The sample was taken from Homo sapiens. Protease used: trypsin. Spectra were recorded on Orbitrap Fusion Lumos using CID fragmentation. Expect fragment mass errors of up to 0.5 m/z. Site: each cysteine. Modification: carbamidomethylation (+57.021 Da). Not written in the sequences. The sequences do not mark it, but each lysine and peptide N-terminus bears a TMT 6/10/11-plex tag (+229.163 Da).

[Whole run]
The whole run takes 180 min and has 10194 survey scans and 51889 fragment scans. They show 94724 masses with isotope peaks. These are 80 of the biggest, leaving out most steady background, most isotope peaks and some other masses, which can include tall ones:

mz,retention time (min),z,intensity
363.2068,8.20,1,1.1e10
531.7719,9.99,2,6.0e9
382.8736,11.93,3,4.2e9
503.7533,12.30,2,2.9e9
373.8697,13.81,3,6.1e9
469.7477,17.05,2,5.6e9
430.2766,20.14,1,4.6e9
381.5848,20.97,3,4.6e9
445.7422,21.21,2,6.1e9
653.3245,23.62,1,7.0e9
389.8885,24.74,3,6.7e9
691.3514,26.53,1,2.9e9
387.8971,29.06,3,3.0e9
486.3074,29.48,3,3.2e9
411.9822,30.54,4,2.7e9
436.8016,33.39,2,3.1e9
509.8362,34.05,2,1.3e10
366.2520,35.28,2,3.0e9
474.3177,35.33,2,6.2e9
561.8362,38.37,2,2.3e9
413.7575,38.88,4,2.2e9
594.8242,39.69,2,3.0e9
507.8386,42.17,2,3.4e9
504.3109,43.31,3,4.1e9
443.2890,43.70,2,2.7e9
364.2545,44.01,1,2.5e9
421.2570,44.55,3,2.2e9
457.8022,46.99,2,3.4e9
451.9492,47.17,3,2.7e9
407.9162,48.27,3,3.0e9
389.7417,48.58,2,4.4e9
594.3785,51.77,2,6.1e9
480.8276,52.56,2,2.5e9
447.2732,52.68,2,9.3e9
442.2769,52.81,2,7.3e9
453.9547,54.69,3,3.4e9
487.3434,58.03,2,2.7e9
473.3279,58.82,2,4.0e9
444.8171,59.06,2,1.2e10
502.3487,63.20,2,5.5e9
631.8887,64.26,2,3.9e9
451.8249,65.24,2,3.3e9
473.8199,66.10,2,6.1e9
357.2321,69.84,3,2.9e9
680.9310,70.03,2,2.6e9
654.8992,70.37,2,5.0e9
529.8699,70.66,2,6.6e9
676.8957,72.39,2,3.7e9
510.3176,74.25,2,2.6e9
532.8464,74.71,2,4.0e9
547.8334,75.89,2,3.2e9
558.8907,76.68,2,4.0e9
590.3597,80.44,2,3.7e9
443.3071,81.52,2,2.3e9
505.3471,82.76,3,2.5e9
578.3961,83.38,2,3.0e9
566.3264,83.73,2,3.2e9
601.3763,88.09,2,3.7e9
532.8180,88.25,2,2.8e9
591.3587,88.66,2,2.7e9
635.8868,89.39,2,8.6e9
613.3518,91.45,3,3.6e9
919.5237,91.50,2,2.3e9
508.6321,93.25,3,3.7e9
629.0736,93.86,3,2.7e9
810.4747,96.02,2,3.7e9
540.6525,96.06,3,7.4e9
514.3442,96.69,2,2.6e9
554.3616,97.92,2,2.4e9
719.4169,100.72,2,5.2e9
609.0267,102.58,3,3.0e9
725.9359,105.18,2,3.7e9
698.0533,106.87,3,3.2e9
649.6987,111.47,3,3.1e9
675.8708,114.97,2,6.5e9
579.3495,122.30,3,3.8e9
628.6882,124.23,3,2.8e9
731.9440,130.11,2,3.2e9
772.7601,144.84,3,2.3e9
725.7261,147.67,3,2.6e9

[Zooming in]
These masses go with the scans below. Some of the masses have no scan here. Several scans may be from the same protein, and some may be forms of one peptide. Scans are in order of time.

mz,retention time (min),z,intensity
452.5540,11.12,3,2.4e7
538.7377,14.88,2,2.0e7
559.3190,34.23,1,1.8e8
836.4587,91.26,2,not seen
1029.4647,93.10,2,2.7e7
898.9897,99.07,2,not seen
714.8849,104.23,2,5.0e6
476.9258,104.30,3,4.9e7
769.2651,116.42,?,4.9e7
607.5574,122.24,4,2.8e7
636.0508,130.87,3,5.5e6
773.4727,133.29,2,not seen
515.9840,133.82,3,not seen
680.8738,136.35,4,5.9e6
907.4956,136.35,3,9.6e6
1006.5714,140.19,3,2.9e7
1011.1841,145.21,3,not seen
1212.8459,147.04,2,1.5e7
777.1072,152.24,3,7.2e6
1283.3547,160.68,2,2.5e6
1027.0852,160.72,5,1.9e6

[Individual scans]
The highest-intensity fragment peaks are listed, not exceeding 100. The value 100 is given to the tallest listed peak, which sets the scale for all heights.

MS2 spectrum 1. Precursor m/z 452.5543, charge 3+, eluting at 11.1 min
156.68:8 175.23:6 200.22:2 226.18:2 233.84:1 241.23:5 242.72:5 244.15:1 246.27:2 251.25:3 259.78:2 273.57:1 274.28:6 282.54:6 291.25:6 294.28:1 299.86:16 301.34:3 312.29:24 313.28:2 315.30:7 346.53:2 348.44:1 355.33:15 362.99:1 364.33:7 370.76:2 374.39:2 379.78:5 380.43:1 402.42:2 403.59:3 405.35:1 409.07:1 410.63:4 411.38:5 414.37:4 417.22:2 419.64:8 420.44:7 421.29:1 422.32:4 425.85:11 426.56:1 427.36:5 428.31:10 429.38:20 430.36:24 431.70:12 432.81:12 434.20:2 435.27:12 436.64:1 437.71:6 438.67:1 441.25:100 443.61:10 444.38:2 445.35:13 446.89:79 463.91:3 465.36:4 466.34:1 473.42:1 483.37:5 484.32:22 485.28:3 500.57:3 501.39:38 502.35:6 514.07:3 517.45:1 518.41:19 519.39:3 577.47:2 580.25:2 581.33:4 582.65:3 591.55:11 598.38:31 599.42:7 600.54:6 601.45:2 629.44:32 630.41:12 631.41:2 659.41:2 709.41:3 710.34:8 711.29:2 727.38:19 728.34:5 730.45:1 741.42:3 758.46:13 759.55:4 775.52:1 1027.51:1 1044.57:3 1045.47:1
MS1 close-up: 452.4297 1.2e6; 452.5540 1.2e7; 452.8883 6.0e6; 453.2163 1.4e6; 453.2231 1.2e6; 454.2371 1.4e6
Matched peaks: 175.23 y1 | 312.29 y2 | 156.68 y2^2 | 427.36 y3 | 484.32 y4 | 598.38 y5 | 299.86 y5^2 | 727.38 y6 | 364.33 y6^2 | 428.31 y7^2 | 463.91 y8^2 | 301.34 b1 | 430.36 b2 | 501.39 b3 | 629.44 b4 | 758.46 b5 | 379.78 b5^2 | 465.36 b7^2 | 1044.57 b8 | 591.55 b9^2 | 581.33 y5-NH3 | 709.41 y6-H2O | 710.34 y6-NH3 | 355.33 y6-H2O^2 | 483.37 b3-H2O | 741.42 b5-NH3 | 446.89 precursor-H2O^3 | 485.28 y4 iso1 | 502.35 b3 iso1 | 599.42 y5 iso1 | 630.41 b4 iso1 | 711.29 y6-NH3 iso1 | 728.34 y6 iso1 | 759.55 b5 iso1 | 1045.47 b8 iso1
Peptide: AEAQENGDHR
ID confidence: 0.99
Source protein: Forkhead box protein K2 (FOXK2, Q01167)

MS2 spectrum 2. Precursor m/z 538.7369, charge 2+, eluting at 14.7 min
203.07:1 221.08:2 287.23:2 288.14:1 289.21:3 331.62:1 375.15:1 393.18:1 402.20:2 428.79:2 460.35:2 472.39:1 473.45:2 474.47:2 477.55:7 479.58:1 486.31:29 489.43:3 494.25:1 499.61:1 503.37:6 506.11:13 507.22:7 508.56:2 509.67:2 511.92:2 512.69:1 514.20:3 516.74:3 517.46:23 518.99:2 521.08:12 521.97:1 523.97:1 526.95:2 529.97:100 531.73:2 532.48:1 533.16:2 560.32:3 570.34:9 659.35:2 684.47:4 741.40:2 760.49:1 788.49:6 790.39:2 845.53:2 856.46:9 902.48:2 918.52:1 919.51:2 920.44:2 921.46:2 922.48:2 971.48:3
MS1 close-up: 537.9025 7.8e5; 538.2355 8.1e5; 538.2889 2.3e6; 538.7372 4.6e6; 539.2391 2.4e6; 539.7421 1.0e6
Matched peaks: 221.08 y2 | 287.23 b1 | 570.34 b4 | 684.47 b5 | 856.46 b7 | 971.48 b8 | 529.97 precursor-H2O^2
Peptide: GPGENGDDS
ID confidence: 0.99
Source protein: Twinfilin-2 (TWF2, Q6IBS0)

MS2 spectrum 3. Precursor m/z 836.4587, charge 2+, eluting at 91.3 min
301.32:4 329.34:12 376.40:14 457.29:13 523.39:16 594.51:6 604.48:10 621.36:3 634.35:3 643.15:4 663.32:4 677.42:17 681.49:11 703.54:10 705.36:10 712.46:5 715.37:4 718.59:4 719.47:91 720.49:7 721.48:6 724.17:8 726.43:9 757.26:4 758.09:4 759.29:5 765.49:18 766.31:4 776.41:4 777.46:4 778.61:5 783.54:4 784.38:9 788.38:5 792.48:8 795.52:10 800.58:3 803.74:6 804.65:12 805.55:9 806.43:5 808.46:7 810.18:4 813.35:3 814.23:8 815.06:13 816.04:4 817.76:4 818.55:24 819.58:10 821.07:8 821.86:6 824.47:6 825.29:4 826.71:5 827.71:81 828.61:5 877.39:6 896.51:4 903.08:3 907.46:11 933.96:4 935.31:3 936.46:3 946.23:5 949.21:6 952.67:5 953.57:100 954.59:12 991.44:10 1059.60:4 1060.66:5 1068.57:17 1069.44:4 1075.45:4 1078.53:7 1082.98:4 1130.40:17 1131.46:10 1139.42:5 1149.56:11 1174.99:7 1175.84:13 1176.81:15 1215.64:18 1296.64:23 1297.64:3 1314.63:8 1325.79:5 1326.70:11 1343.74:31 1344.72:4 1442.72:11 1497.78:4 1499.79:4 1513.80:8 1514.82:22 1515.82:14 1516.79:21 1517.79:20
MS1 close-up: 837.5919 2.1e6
Matched peaks: 376.40 y1 | 523.39 y2 | 594.51 y3 | 681.49 y4 | 795.52 y5 | 896.51 y6 | 953.57 y7 | 1068.57 y8 | 1215.64 y9 | 1343.74 y10 | 329.34 b1 | 457.29 b2 | 604.48 b3 | 719.47 b4 | 776.41 b5 | 877.39 b6 | 991.44 b7 | 1078.53 b8 | 1149.56 b9 | 1296.64 b10 | 777.46 y5-H2O | 1325.79 y10-H2O | 1326.70 y10-NH3 | 1060.66 b8-H2O | 301.32 a1 | 827.71 precursor-H2O^2 | 720.49 b4 iso1 | 954.59 y7 iso1 | 1069.44 y8 iso1 | 1297.64 b10 iso1 | 1344.72 y10 iso1
Peptide: VQFDGTNSAFK
ID confidence: 0.99
Source protein: Cytoskeleton-associated protein 2 (CKAP2, Q8WWK9)

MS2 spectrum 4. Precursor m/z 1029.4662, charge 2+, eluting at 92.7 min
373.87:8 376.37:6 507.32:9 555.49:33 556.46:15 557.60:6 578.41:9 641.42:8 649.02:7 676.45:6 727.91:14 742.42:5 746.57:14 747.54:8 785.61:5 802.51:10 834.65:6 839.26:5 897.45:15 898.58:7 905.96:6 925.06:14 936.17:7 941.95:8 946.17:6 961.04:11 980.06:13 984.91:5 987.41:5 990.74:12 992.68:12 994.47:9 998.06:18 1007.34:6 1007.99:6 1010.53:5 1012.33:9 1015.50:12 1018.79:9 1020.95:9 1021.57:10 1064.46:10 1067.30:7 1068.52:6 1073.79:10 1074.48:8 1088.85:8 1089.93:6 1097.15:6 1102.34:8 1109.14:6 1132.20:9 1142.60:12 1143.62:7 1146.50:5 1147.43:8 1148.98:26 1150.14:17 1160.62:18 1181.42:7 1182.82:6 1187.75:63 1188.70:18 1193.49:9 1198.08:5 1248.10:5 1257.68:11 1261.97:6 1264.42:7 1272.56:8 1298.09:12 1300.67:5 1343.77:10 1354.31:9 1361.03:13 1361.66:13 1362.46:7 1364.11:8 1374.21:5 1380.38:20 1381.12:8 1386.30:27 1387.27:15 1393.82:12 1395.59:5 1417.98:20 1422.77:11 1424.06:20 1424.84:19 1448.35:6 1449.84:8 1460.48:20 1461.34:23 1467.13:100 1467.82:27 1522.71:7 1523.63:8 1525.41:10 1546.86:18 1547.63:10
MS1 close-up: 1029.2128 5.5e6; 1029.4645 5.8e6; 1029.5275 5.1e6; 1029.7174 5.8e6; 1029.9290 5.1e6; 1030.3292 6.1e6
Matched peaks: none
Peptide: unknown

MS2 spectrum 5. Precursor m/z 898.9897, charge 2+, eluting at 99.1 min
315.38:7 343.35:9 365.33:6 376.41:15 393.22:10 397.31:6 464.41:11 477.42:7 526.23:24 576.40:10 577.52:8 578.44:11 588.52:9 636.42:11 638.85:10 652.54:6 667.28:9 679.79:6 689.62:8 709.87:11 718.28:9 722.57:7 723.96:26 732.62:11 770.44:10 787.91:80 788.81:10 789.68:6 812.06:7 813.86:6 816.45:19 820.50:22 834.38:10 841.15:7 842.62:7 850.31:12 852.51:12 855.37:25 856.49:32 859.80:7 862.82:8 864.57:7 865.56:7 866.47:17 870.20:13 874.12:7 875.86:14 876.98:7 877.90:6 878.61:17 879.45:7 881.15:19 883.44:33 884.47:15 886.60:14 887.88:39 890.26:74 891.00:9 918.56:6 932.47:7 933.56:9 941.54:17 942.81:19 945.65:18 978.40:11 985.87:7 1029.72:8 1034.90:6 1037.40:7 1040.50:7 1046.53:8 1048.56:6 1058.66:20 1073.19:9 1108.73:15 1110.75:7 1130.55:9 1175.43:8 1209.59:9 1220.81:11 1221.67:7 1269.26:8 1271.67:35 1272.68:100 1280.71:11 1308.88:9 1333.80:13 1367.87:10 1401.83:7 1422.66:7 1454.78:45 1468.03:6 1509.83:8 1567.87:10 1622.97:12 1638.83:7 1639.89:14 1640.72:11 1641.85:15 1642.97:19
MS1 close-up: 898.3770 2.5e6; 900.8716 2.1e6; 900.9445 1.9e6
Matched peaks: 576.40 y5 | 852.51 y7 | 1108.73 y10 | 1209.59 y11 | 1280.71 y12 | 1367.87 y13 | 1454.78 y14 | 343.35 b1 | 588.52 b4 | 689.62 b5 | 945.65 b8 | 1058.66 b9 | 1308.88 b11 | 1509.83 b13 | 1622.97 b14 | 722.57 y6-NH3 | 856.49 b7-H2O | 315.38 a1 | 732.62 a6 | 890.26 precursor-H2O^2
Peptide: LSSATANALYSSNLR
ID confidence: 0.99
Source protein: Protein FAM83H (FAM83H, Q6ZRV2)

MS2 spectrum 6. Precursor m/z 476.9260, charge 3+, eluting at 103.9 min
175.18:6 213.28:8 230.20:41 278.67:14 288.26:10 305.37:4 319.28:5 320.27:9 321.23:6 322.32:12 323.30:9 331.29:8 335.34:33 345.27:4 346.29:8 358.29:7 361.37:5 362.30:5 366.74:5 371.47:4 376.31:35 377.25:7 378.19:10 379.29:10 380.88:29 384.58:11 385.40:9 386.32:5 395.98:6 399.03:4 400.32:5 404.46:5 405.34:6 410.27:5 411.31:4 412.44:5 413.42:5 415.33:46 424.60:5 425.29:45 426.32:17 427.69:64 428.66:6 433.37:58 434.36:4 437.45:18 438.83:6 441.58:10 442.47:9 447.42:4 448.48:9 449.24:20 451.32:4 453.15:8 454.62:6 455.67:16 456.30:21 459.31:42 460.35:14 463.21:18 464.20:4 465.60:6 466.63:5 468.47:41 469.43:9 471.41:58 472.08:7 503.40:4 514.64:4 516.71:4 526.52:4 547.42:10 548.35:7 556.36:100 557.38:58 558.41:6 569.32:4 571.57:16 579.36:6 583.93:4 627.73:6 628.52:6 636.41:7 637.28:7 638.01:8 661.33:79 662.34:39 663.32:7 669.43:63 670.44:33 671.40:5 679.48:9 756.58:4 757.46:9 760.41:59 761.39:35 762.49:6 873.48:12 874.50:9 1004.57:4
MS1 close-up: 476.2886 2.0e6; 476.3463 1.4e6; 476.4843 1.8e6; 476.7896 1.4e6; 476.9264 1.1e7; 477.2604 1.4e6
Matched peaks: 175.18 y1 | 288.26 y2 | 425.29 y3 | 213.28 y3^2 | 556.36 y4 | 278.67 y4^2 | 669.43 y5 | 335.34 y5^2 | 361.37 b1 | 547.42 b3 | 661.33 b4 | 331.29 b4^2 | 760.41 b5 | 380.88 b5^2 | 873.48 b6 | 437.45 b6^2 | 1004.57 b7 | 571.57 b8^2 | 426.32 y3 iso1 | 662.34 b4 iso1 | 670.44 y5 iso1 | 761.39 b5 iso1
Peptide: MDANVLMHLR
ID confidence: 0.99
Source protein: tRNA (guanine(27)-N(2))-dimethyltransferase (TRMT1L, Q7Z2T5)

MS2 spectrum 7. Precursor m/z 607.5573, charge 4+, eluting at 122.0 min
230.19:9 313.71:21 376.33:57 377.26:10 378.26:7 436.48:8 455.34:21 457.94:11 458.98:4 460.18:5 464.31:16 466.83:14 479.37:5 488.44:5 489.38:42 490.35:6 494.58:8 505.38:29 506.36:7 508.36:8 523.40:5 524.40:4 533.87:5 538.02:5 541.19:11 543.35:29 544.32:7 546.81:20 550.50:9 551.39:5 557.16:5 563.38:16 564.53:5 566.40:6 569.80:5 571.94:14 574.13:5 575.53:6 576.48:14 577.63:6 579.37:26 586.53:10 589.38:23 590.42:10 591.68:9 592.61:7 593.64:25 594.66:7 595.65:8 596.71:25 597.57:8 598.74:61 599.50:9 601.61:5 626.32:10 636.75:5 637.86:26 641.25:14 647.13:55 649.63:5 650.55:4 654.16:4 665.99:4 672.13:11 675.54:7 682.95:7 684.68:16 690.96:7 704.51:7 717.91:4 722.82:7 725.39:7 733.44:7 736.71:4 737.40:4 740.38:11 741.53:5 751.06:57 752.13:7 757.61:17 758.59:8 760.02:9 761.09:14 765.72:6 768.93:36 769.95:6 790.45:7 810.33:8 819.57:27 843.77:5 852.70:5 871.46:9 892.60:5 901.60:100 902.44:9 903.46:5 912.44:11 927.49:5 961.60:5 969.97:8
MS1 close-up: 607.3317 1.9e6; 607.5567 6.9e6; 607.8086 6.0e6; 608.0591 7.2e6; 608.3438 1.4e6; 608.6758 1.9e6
Matched peaks: 376.33 y1 | 489.38 y2 | 313.71 y3^2 | 927.49 y5 | 464.31 y5^2 | 682.95 y9^2 | 740.38 y10^2 | 768.93 y11^2 | 819.57 y12^2 | 546.81 y12^3 | 912.44 y13^2 | 505.38 b3 | 790.45 b5 | 589.38 b9^2 | 751.06 b12^2 | 901.60 b14^2 | 490.35 y2 iso1 | 506.36 b3 iso1
Peptide: FGAVWTGDNTAEWDHLK, carrying a sodium ion in place of a proton (+21.982 Da) at an undetermined site
ID confidence: 0.90
Source protein: Neutral alpha-glucosidase AB (GANAB, Q14697)

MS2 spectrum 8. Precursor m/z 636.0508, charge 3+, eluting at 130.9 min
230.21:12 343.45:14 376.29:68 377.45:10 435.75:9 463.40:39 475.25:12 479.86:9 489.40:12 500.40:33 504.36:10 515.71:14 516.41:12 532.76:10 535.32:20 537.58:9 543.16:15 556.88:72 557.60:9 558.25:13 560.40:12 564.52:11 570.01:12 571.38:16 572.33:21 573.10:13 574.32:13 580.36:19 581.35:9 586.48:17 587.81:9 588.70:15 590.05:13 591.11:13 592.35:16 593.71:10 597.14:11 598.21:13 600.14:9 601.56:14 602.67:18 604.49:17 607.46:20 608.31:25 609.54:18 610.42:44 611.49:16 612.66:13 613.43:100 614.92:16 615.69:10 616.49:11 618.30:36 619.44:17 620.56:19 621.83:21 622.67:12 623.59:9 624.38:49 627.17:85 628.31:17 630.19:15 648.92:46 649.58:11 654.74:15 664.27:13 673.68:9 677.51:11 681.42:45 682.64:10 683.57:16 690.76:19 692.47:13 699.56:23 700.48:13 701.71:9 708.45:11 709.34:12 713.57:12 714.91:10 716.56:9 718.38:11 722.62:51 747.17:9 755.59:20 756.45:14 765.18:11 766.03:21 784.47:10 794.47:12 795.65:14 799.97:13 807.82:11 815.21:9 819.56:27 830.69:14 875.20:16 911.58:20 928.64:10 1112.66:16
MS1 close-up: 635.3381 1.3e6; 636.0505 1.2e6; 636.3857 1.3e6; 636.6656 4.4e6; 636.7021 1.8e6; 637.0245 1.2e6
Matched peaks: 376.29 y1 | 463.40 y2 | 610.42 y3 | 681.42 y4 | 794.47 y5 | 500.40 b6^2 | 1112.66 b7 | 556.88 b7^2 | 613.43 b8^2 | 648.92 b9^2 | 722.62 b10^2 | 766.03 b11^2 | 377.45 y1 iso1 | 611.49 y3 iso1
Peptide: RLLEEEIIAFSK
ID confidence: 0.99
Source protein: Septin-10 (SEPTIN10, Q9P0V9)

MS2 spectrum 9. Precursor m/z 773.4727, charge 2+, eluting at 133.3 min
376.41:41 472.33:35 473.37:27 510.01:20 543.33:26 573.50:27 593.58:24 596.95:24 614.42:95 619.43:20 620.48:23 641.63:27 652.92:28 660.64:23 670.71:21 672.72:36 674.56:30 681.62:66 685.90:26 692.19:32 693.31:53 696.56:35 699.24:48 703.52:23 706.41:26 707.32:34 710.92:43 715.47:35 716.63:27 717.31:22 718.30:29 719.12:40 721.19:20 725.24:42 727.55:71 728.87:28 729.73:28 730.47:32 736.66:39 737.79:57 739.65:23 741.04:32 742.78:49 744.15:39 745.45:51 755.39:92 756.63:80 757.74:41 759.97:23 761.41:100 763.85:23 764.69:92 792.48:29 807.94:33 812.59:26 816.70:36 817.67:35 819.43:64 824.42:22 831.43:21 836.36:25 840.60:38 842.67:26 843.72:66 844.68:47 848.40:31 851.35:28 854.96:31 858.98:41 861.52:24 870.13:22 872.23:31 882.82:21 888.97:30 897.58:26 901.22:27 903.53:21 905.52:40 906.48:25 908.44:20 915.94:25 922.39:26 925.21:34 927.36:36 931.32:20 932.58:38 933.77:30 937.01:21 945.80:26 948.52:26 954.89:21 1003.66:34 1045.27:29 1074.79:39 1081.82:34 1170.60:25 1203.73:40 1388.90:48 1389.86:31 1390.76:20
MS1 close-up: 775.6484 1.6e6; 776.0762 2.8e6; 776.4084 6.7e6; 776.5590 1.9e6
Matched peaks: 376.41 y1 | 619.43 y3 | 706.41 y4 | 819.43 y5 | 932.58 y6 | 1003.66 y7 | 1074.79 y8 | 1203.73 y9 | 472.33 b2 | 543.33 b3 | 614.42 b4 | 727.55 b5 | 840.60 b6 | 1170.60 b9 | 764.69 precursor-H2O^2
Peptide: LEAAILSGWK
ID confidence: 0.99
Source protein: F-box only protein 4 (FBXO4, Q9UKT5)

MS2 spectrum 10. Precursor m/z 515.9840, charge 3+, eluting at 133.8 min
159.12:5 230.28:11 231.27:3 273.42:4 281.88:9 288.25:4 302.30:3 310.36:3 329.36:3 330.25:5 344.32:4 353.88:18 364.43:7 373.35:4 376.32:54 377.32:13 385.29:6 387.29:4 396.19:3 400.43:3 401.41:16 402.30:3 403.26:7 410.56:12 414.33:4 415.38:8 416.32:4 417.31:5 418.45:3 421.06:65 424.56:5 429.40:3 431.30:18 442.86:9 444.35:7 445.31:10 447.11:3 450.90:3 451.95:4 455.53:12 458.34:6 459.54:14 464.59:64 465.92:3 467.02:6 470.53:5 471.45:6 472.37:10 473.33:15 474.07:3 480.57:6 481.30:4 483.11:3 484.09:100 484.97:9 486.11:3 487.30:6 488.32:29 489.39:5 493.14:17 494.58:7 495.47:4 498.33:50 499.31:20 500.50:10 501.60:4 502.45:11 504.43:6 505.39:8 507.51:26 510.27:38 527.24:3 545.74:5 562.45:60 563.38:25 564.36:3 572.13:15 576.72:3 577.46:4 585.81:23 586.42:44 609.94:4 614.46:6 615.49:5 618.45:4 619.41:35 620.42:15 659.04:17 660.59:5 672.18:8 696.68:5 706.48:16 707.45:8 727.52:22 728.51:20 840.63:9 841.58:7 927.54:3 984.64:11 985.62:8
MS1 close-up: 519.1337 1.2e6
The same neutral mass as scan 9, in a different charge state. Recurring here: that scan's b2, b4, b5, b6, y1, y3 and y4.
Matched peaks: 376.32 y1 | 562.45 y2 | 281.88 y2^2 | 619.41 y3 | 706.48 y4 | 353.88 y4^2 | 410.56 y5^2 | 502.45 y7^2 | 472.37 b2 | 614.46 b4 | 727.52 b5 | 840.63 b6 | 421.06 b6^2 | 927.54 b7 | 464.59 b7^2 | 984.64 b8 | 493.14 b8^2 | 585.81 b9^2 | 401.41 y5-H2O^2 | 455.53 b7-H2O^2 | 484.09 b8-H2O^2 | 444.35 a2 | 510.27 precursor-H2O^3 | 159.12 immonium W | 377.32 y1 iso1 | 563.38 y2 iso1 | 620.42 y3 iso1 | 707.45 y4 iso1
Peptide: LEAAILSGWK
ID confidence: 0.99
Source protein: F-box only protein 4 (FBXO4, Q9UKT5)

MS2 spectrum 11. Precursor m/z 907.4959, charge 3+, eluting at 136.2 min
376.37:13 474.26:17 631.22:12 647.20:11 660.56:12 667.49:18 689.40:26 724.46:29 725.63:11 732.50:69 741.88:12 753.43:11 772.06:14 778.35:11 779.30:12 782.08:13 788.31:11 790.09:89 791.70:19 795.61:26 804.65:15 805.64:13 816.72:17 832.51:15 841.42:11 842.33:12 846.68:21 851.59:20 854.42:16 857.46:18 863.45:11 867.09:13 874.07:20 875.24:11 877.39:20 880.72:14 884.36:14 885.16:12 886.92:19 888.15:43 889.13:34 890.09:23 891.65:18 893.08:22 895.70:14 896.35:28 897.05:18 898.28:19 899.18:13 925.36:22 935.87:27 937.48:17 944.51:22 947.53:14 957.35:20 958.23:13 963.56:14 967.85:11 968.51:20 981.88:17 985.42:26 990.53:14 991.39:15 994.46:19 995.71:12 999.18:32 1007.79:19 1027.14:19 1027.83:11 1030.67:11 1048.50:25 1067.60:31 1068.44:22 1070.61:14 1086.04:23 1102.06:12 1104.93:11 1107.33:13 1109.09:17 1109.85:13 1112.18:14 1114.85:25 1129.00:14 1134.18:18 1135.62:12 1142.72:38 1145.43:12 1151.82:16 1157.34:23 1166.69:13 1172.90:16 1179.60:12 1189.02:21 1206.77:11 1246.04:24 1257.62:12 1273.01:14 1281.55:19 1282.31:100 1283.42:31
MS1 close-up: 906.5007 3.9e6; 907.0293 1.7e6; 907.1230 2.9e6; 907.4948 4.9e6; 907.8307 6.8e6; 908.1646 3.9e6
Matched peaks: 376.37 y1 | 667.49 y3 | 724.46 y4 | 795.61 y5 | 1142.72 y8 | 1257.62 y9 | 1067.60 y15^2 | 1189.02 y17^2 | 474.26 b2 | 732.50 b9^2 | 790.09 b10^2 | 846.68 b11^2 | 999.18 b14^2 | 1027.83 b15^2 | 1109.09 b16^2 | 963.56 b13^2 or a7 | 725.63 y4 iso1
Peptide: DELFGTVKDDLSFAGYQK
ID confidence: 0.99
Source protein: Twinfilin-2 (TWF2, Q6IBS0)

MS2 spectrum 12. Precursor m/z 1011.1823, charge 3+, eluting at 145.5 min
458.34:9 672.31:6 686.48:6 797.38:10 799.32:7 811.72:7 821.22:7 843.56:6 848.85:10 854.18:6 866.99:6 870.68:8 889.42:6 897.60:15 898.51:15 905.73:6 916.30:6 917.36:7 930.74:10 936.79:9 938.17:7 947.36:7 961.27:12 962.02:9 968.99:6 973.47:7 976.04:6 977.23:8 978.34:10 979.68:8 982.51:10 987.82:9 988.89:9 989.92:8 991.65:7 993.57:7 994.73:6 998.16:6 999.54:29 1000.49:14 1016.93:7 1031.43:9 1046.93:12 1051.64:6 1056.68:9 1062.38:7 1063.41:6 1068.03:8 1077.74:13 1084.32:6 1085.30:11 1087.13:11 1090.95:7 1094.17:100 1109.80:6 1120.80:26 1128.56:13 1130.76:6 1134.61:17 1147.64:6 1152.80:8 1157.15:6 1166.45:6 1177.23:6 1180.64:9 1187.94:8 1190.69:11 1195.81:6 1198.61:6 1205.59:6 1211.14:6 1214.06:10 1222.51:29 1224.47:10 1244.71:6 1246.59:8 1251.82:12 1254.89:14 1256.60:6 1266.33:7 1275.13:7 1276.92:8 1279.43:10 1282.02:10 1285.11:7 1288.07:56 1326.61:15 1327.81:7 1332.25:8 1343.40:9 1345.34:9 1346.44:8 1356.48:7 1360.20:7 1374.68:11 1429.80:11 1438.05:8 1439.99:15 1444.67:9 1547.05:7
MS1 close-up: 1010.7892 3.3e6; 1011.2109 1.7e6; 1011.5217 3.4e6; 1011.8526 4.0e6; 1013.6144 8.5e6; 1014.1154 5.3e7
Matched peaks: 1246.59 y9 | 978.34 y16^2 | 1051.64 y17^2 | 1222.51 y20^2 | 1288.07 y21^2 | 1345.34 y22^2 | 458.34 b2 | 686.48 b4 | 1077.74 b7 | 1147.64 b18^2 | 1031.43 y7-NH3 | 1326.61 y10-NH3 | 1327.81 y10-NH3 iso1
Peptide: IDMPPFFPSENAIPPTFYRPYFR
ID confidence: 0.90
Source protein: Transforming growth factor beta-2 proprotein (TGFB2, P61812)

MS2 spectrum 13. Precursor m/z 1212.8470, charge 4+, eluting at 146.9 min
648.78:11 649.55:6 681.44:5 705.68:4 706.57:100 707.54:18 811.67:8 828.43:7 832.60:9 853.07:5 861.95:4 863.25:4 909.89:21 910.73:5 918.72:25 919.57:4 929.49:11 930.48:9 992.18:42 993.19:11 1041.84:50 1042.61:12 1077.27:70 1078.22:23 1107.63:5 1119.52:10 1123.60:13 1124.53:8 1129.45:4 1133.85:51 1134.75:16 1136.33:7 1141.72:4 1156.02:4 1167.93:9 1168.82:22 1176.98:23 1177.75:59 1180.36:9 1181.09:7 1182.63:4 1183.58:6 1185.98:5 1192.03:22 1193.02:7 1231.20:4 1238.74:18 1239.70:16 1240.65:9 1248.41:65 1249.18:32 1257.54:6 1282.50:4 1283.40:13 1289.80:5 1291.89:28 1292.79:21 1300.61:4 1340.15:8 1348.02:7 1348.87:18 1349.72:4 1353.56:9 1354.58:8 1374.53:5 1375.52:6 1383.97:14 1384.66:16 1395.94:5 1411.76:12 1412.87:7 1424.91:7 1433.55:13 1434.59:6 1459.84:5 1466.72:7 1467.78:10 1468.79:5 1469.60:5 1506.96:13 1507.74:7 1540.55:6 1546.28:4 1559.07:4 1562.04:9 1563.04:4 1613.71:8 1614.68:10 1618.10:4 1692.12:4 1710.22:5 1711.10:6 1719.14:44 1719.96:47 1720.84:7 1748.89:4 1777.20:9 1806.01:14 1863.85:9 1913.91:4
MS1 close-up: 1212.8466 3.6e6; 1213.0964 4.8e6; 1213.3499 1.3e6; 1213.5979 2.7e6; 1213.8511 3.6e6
Matched peaks: 681.44 y5 | 828.43 y6 | 929.49 y7 | 1123.60 y9 | 1238.74 y10 | 1353.56 y11 | 1466.72 y12 | 1248.41 y22^2 | 832.60 y22^3 | 1291.89 y23^2 | 1506.96 y27^2 | 1719.14 y31^2 | 648.78 b7^2 | 1411.76 b8 | 706.57 b8^2 | 811.67 b10^2 | 918.72 b12^2 | 992.18 b13^2 | 1041.84 b14^2 | 1077.27 b15^2 | 1133.85 b16^2 | 1176.98 b17^2 | 1289.80 b19^2 | 1618.10 b26^2 | 1124.53 y9 iso1 | 1239.70 y10 iso1 | 1354.58 y11 iso1 | 1412.87 b8 iso1
Peptide: SSECMKDDPITLFVALSPQGTAQGELFLDDGHTFNYQTR at M+1
ID confidence: 0.45
Lower-ranked matches: SSECMKDDPITLFVALSPQGTAQ[Deamidated]GELFLDDGHTFNYQTR 0.45; SSECMKDDPITLFVALSPQ[Deamidated]GTAQGELFLDDGHTFNYQTR 0.10
Either deamidation, or the instrument picked a heavier isotope.
Source protein: Neutral alpha-glucosidase AB (GANAB, Q14697)

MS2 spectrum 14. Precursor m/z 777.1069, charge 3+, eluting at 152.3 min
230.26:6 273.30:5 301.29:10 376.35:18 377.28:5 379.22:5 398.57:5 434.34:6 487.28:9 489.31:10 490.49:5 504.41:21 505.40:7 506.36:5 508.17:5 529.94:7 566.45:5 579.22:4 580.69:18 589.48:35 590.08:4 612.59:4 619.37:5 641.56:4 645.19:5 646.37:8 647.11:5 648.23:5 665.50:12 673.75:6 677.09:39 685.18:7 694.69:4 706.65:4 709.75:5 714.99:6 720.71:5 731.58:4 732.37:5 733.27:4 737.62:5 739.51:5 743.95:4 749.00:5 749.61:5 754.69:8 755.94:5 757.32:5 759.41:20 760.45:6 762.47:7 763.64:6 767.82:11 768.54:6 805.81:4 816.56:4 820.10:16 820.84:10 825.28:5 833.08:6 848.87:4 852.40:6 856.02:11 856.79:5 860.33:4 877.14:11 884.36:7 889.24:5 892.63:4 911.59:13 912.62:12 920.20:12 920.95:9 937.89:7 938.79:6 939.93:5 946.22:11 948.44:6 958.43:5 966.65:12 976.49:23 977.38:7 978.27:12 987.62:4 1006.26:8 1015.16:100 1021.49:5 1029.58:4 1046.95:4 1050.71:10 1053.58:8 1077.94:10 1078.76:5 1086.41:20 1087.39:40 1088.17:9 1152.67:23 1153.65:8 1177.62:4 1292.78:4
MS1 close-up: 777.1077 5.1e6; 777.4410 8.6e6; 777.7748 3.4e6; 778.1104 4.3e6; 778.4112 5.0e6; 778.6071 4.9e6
Matched peaks: 379.22 y3 | 508.17 y4 | 1177.62 y8 | 589.48 y8^2 | 1292.78 y9 | 767.82 y12^2 | 833.08 y13^2 | 966.65 y16^2 | 1015.16 y17^2 | 301.29 b1 | 566.45 b4 | 665.50 b5 | 1152.67 b10 | 911.59 b14^2 | 976.49 b15^2 | 1077.94 b17^2 | 1006.26 y17-H2O^2 | 273.30 a1 | 1153.65 b10 iso1
Peptide: APPAVMAAVDQALKEFGR
ID confidence: 0.99
Source protein: Peroxisomal 2,4-dienoyl-CoA reductase [(3E)-enoyl-CoA-producing] (DECR2, Q9NUI1)

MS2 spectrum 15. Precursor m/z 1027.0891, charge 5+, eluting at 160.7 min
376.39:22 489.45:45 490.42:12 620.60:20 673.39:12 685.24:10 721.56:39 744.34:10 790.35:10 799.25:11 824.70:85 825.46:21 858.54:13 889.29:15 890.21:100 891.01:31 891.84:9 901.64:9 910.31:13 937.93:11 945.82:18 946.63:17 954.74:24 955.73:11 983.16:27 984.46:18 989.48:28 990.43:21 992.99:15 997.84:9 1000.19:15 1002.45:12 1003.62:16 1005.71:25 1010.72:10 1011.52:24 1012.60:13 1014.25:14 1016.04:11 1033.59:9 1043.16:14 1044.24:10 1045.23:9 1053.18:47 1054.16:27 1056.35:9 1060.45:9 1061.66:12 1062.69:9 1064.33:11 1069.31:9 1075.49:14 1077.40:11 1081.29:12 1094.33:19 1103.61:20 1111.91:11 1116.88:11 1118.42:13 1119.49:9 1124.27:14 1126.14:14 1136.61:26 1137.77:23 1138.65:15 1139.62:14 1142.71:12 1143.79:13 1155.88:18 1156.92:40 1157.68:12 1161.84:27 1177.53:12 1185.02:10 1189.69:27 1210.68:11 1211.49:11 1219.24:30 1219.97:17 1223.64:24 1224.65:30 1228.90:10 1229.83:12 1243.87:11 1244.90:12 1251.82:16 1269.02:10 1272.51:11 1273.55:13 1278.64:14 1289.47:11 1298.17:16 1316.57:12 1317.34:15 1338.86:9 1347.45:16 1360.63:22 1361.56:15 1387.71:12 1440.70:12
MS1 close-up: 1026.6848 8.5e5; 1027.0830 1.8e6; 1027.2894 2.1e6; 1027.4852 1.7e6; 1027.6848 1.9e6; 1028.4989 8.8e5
Matched peaks: 376.39 y1 | 489.45 y2 | 620.60 y3 | 721.56 y4 | 1103.61 y8 | 824.70 y13^2 | 1269.02 y20^2 | 673.39 b3 | 744.34 b4 | 858.54 b5 | 989.48 b6 | 1136.61 b7 | 1223.64 b8 | 890.21 b12^2 | 1347.45 b21^2 | 490.42 y2 iso1 | 990.43 b6 iso1 | 1137.77 b7 iso1
Peptide: AWWANMFSYDNYEGSAPNLFVWNDMNEPSVFNGPEVTMLK at M+2
ID confidence: 0.35
Lower-ranked matches: AWWANMFSYDN[Deamidated]YEGSAPNLFVWNDMNEPSVFNGPEVTMLK at M+1 0.30; AWWANMFSYDNYEGSAPN[Deamidated]LFVWNDMNEPSVFNGPEVTMLK at M+1 0.15
Either deamidation, or the instrument picked a heavier isotope.
Source protein: Neutral alpha-glucosidase AB (GANAB, Q14697), if the peptide is right

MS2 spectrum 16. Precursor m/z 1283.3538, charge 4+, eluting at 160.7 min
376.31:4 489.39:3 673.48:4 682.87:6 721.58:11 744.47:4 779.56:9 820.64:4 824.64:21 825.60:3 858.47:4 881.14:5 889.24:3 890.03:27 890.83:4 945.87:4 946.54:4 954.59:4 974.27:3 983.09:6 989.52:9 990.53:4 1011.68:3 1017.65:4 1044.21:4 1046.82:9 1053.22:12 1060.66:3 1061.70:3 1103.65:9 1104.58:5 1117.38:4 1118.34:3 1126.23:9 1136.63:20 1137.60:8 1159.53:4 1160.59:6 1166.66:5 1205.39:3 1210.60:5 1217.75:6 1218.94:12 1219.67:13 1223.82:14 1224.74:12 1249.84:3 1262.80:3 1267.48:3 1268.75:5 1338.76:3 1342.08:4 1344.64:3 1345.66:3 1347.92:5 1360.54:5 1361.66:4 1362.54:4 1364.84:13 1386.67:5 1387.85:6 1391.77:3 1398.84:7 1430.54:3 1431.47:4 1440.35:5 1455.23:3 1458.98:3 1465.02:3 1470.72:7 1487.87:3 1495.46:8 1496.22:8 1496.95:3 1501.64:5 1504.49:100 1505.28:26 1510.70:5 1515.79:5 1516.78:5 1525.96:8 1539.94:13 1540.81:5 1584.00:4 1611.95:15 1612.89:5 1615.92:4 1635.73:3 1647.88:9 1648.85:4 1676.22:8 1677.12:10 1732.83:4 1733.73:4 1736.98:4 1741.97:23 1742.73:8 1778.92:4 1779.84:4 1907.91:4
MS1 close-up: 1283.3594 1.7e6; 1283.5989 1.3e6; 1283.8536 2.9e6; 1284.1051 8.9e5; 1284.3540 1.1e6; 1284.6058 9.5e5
Matched peaks: 376.31 y1 | 489.39 y2 | 721.58 y4 | 820.64 y5 | 1046.82 y7 | 1103.65 y8 | 1217.75 y9 | 1364.84 y10 | 1647.88 y13 | 824.64 y13^2 | 1126.23 y18^2 | 1268.75 y20^2 | 1398.84 y22^2 | 1504.49 y24^2 | 1539.94 y25^2 | 1611.95 y27^2 | 673.48 b3 | 744.47 b4 | 858.47 b5 | 989.52 b6 | 1136.63 b7 | 1223.82 b8 | 1386.67 b9 | 1501.64 b10 | 1615.92 b11 | 1778.92 b12 | 890.03 b12^2 | 1907.91 b13 | 1440.35 b22^2 | 1741.97 b27^2 | 1495.46 y24-H2O^2 | 990.53 b6 iso1 | 1104.58 y8 iso1 | 1137.60 b7 iso1 | 1224.74 b8 iso1 | 1648.85 y13 iso1 | 1779.84 b12 iso1
Peptide: AWWANMFSYDNYEGSAPNLFVWNDMNEPSVFNGPEVTMLK at M+1
ID confidence: 0.95
Source protein: Neutral alpha-glucosidase AB (GANAB, Q14697)

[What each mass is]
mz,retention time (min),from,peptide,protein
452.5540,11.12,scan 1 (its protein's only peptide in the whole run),AEAQENGDHR,FOXK2 (rests on one peptide)
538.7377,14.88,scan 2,GPGENGDDS,TWF2
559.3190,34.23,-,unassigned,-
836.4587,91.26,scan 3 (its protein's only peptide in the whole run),VQFDGTNSAFK,CKAP2 (rests on one peptide)
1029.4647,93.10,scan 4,unassigned,-
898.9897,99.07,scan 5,LSSATANALYSSNLR,FAM83H
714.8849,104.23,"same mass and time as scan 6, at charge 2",MDANVLMHLR,TRMT1L
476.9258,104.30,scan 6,MDANVLMHLR,TRMT1L
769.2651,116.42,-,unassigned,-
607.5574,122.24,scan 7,"FGAVWTGDNTAEWDHLK plus a sodium ion in place of a proton (+21.982 Da), site not determined",GANAB
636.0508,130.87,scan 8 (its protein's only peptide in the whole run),RLLEEEIIAFSK,SEPTIN10 (rests on one peptide)
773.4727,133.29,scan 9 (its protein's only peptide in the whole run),LEAAILSGWK,FBXO4 (rests on one peptide)
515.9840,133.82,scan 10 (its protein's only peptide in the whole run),LEAAILSGWK,FBXO4 (rests on one peptide)
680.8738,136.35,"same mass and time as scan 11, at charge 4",DELFGTVKDDLSFAGYQK,TWF2
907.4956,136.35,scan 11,DELFGTVKDDLSFAGYQK,TWF2
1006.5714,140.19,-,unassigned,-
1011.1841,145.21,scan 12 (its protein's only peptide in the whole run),IDMPPFFPSENAIPPTFYRPYFR,TGFB2 (rests on one peptide)
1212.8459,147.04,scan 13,SSECMKDDPITLFVALSPQGTAQGELFLDDGHTFNYQTR at M+1 (uncertain),GANAB
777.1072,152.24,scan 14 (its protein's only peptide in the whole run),APPAVMAAVDQALKEFGR,DECR2 (rests on one peptide)
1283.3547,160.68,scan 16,AWWANMFSYDNYEGSAPNLFVWNDMNEPSVFNGPEVTMLK at M+1,GANAB
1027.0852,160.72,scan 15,AWWANMFSYDNYEGSAPNLFVWNDMNEPSVFNGPEVTMLK at M+2 (only a guess),"GANAB, if the peptide is right"

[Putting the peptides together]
- Scans 2 and 11: 2 peptides of Twinfilin-2 (TWF2, Q6IBS0). These scans cover residues 119-136 and 341-349 of its 349 residues.
- Scans 7, 13 and 16: 3 peptides of Neutral alpha-glucosidase AB (GANAB, Q14697). These scans cover residues 519-558, 611-627 and 819-857 of its 944 residues. Scan 15 may belong here too.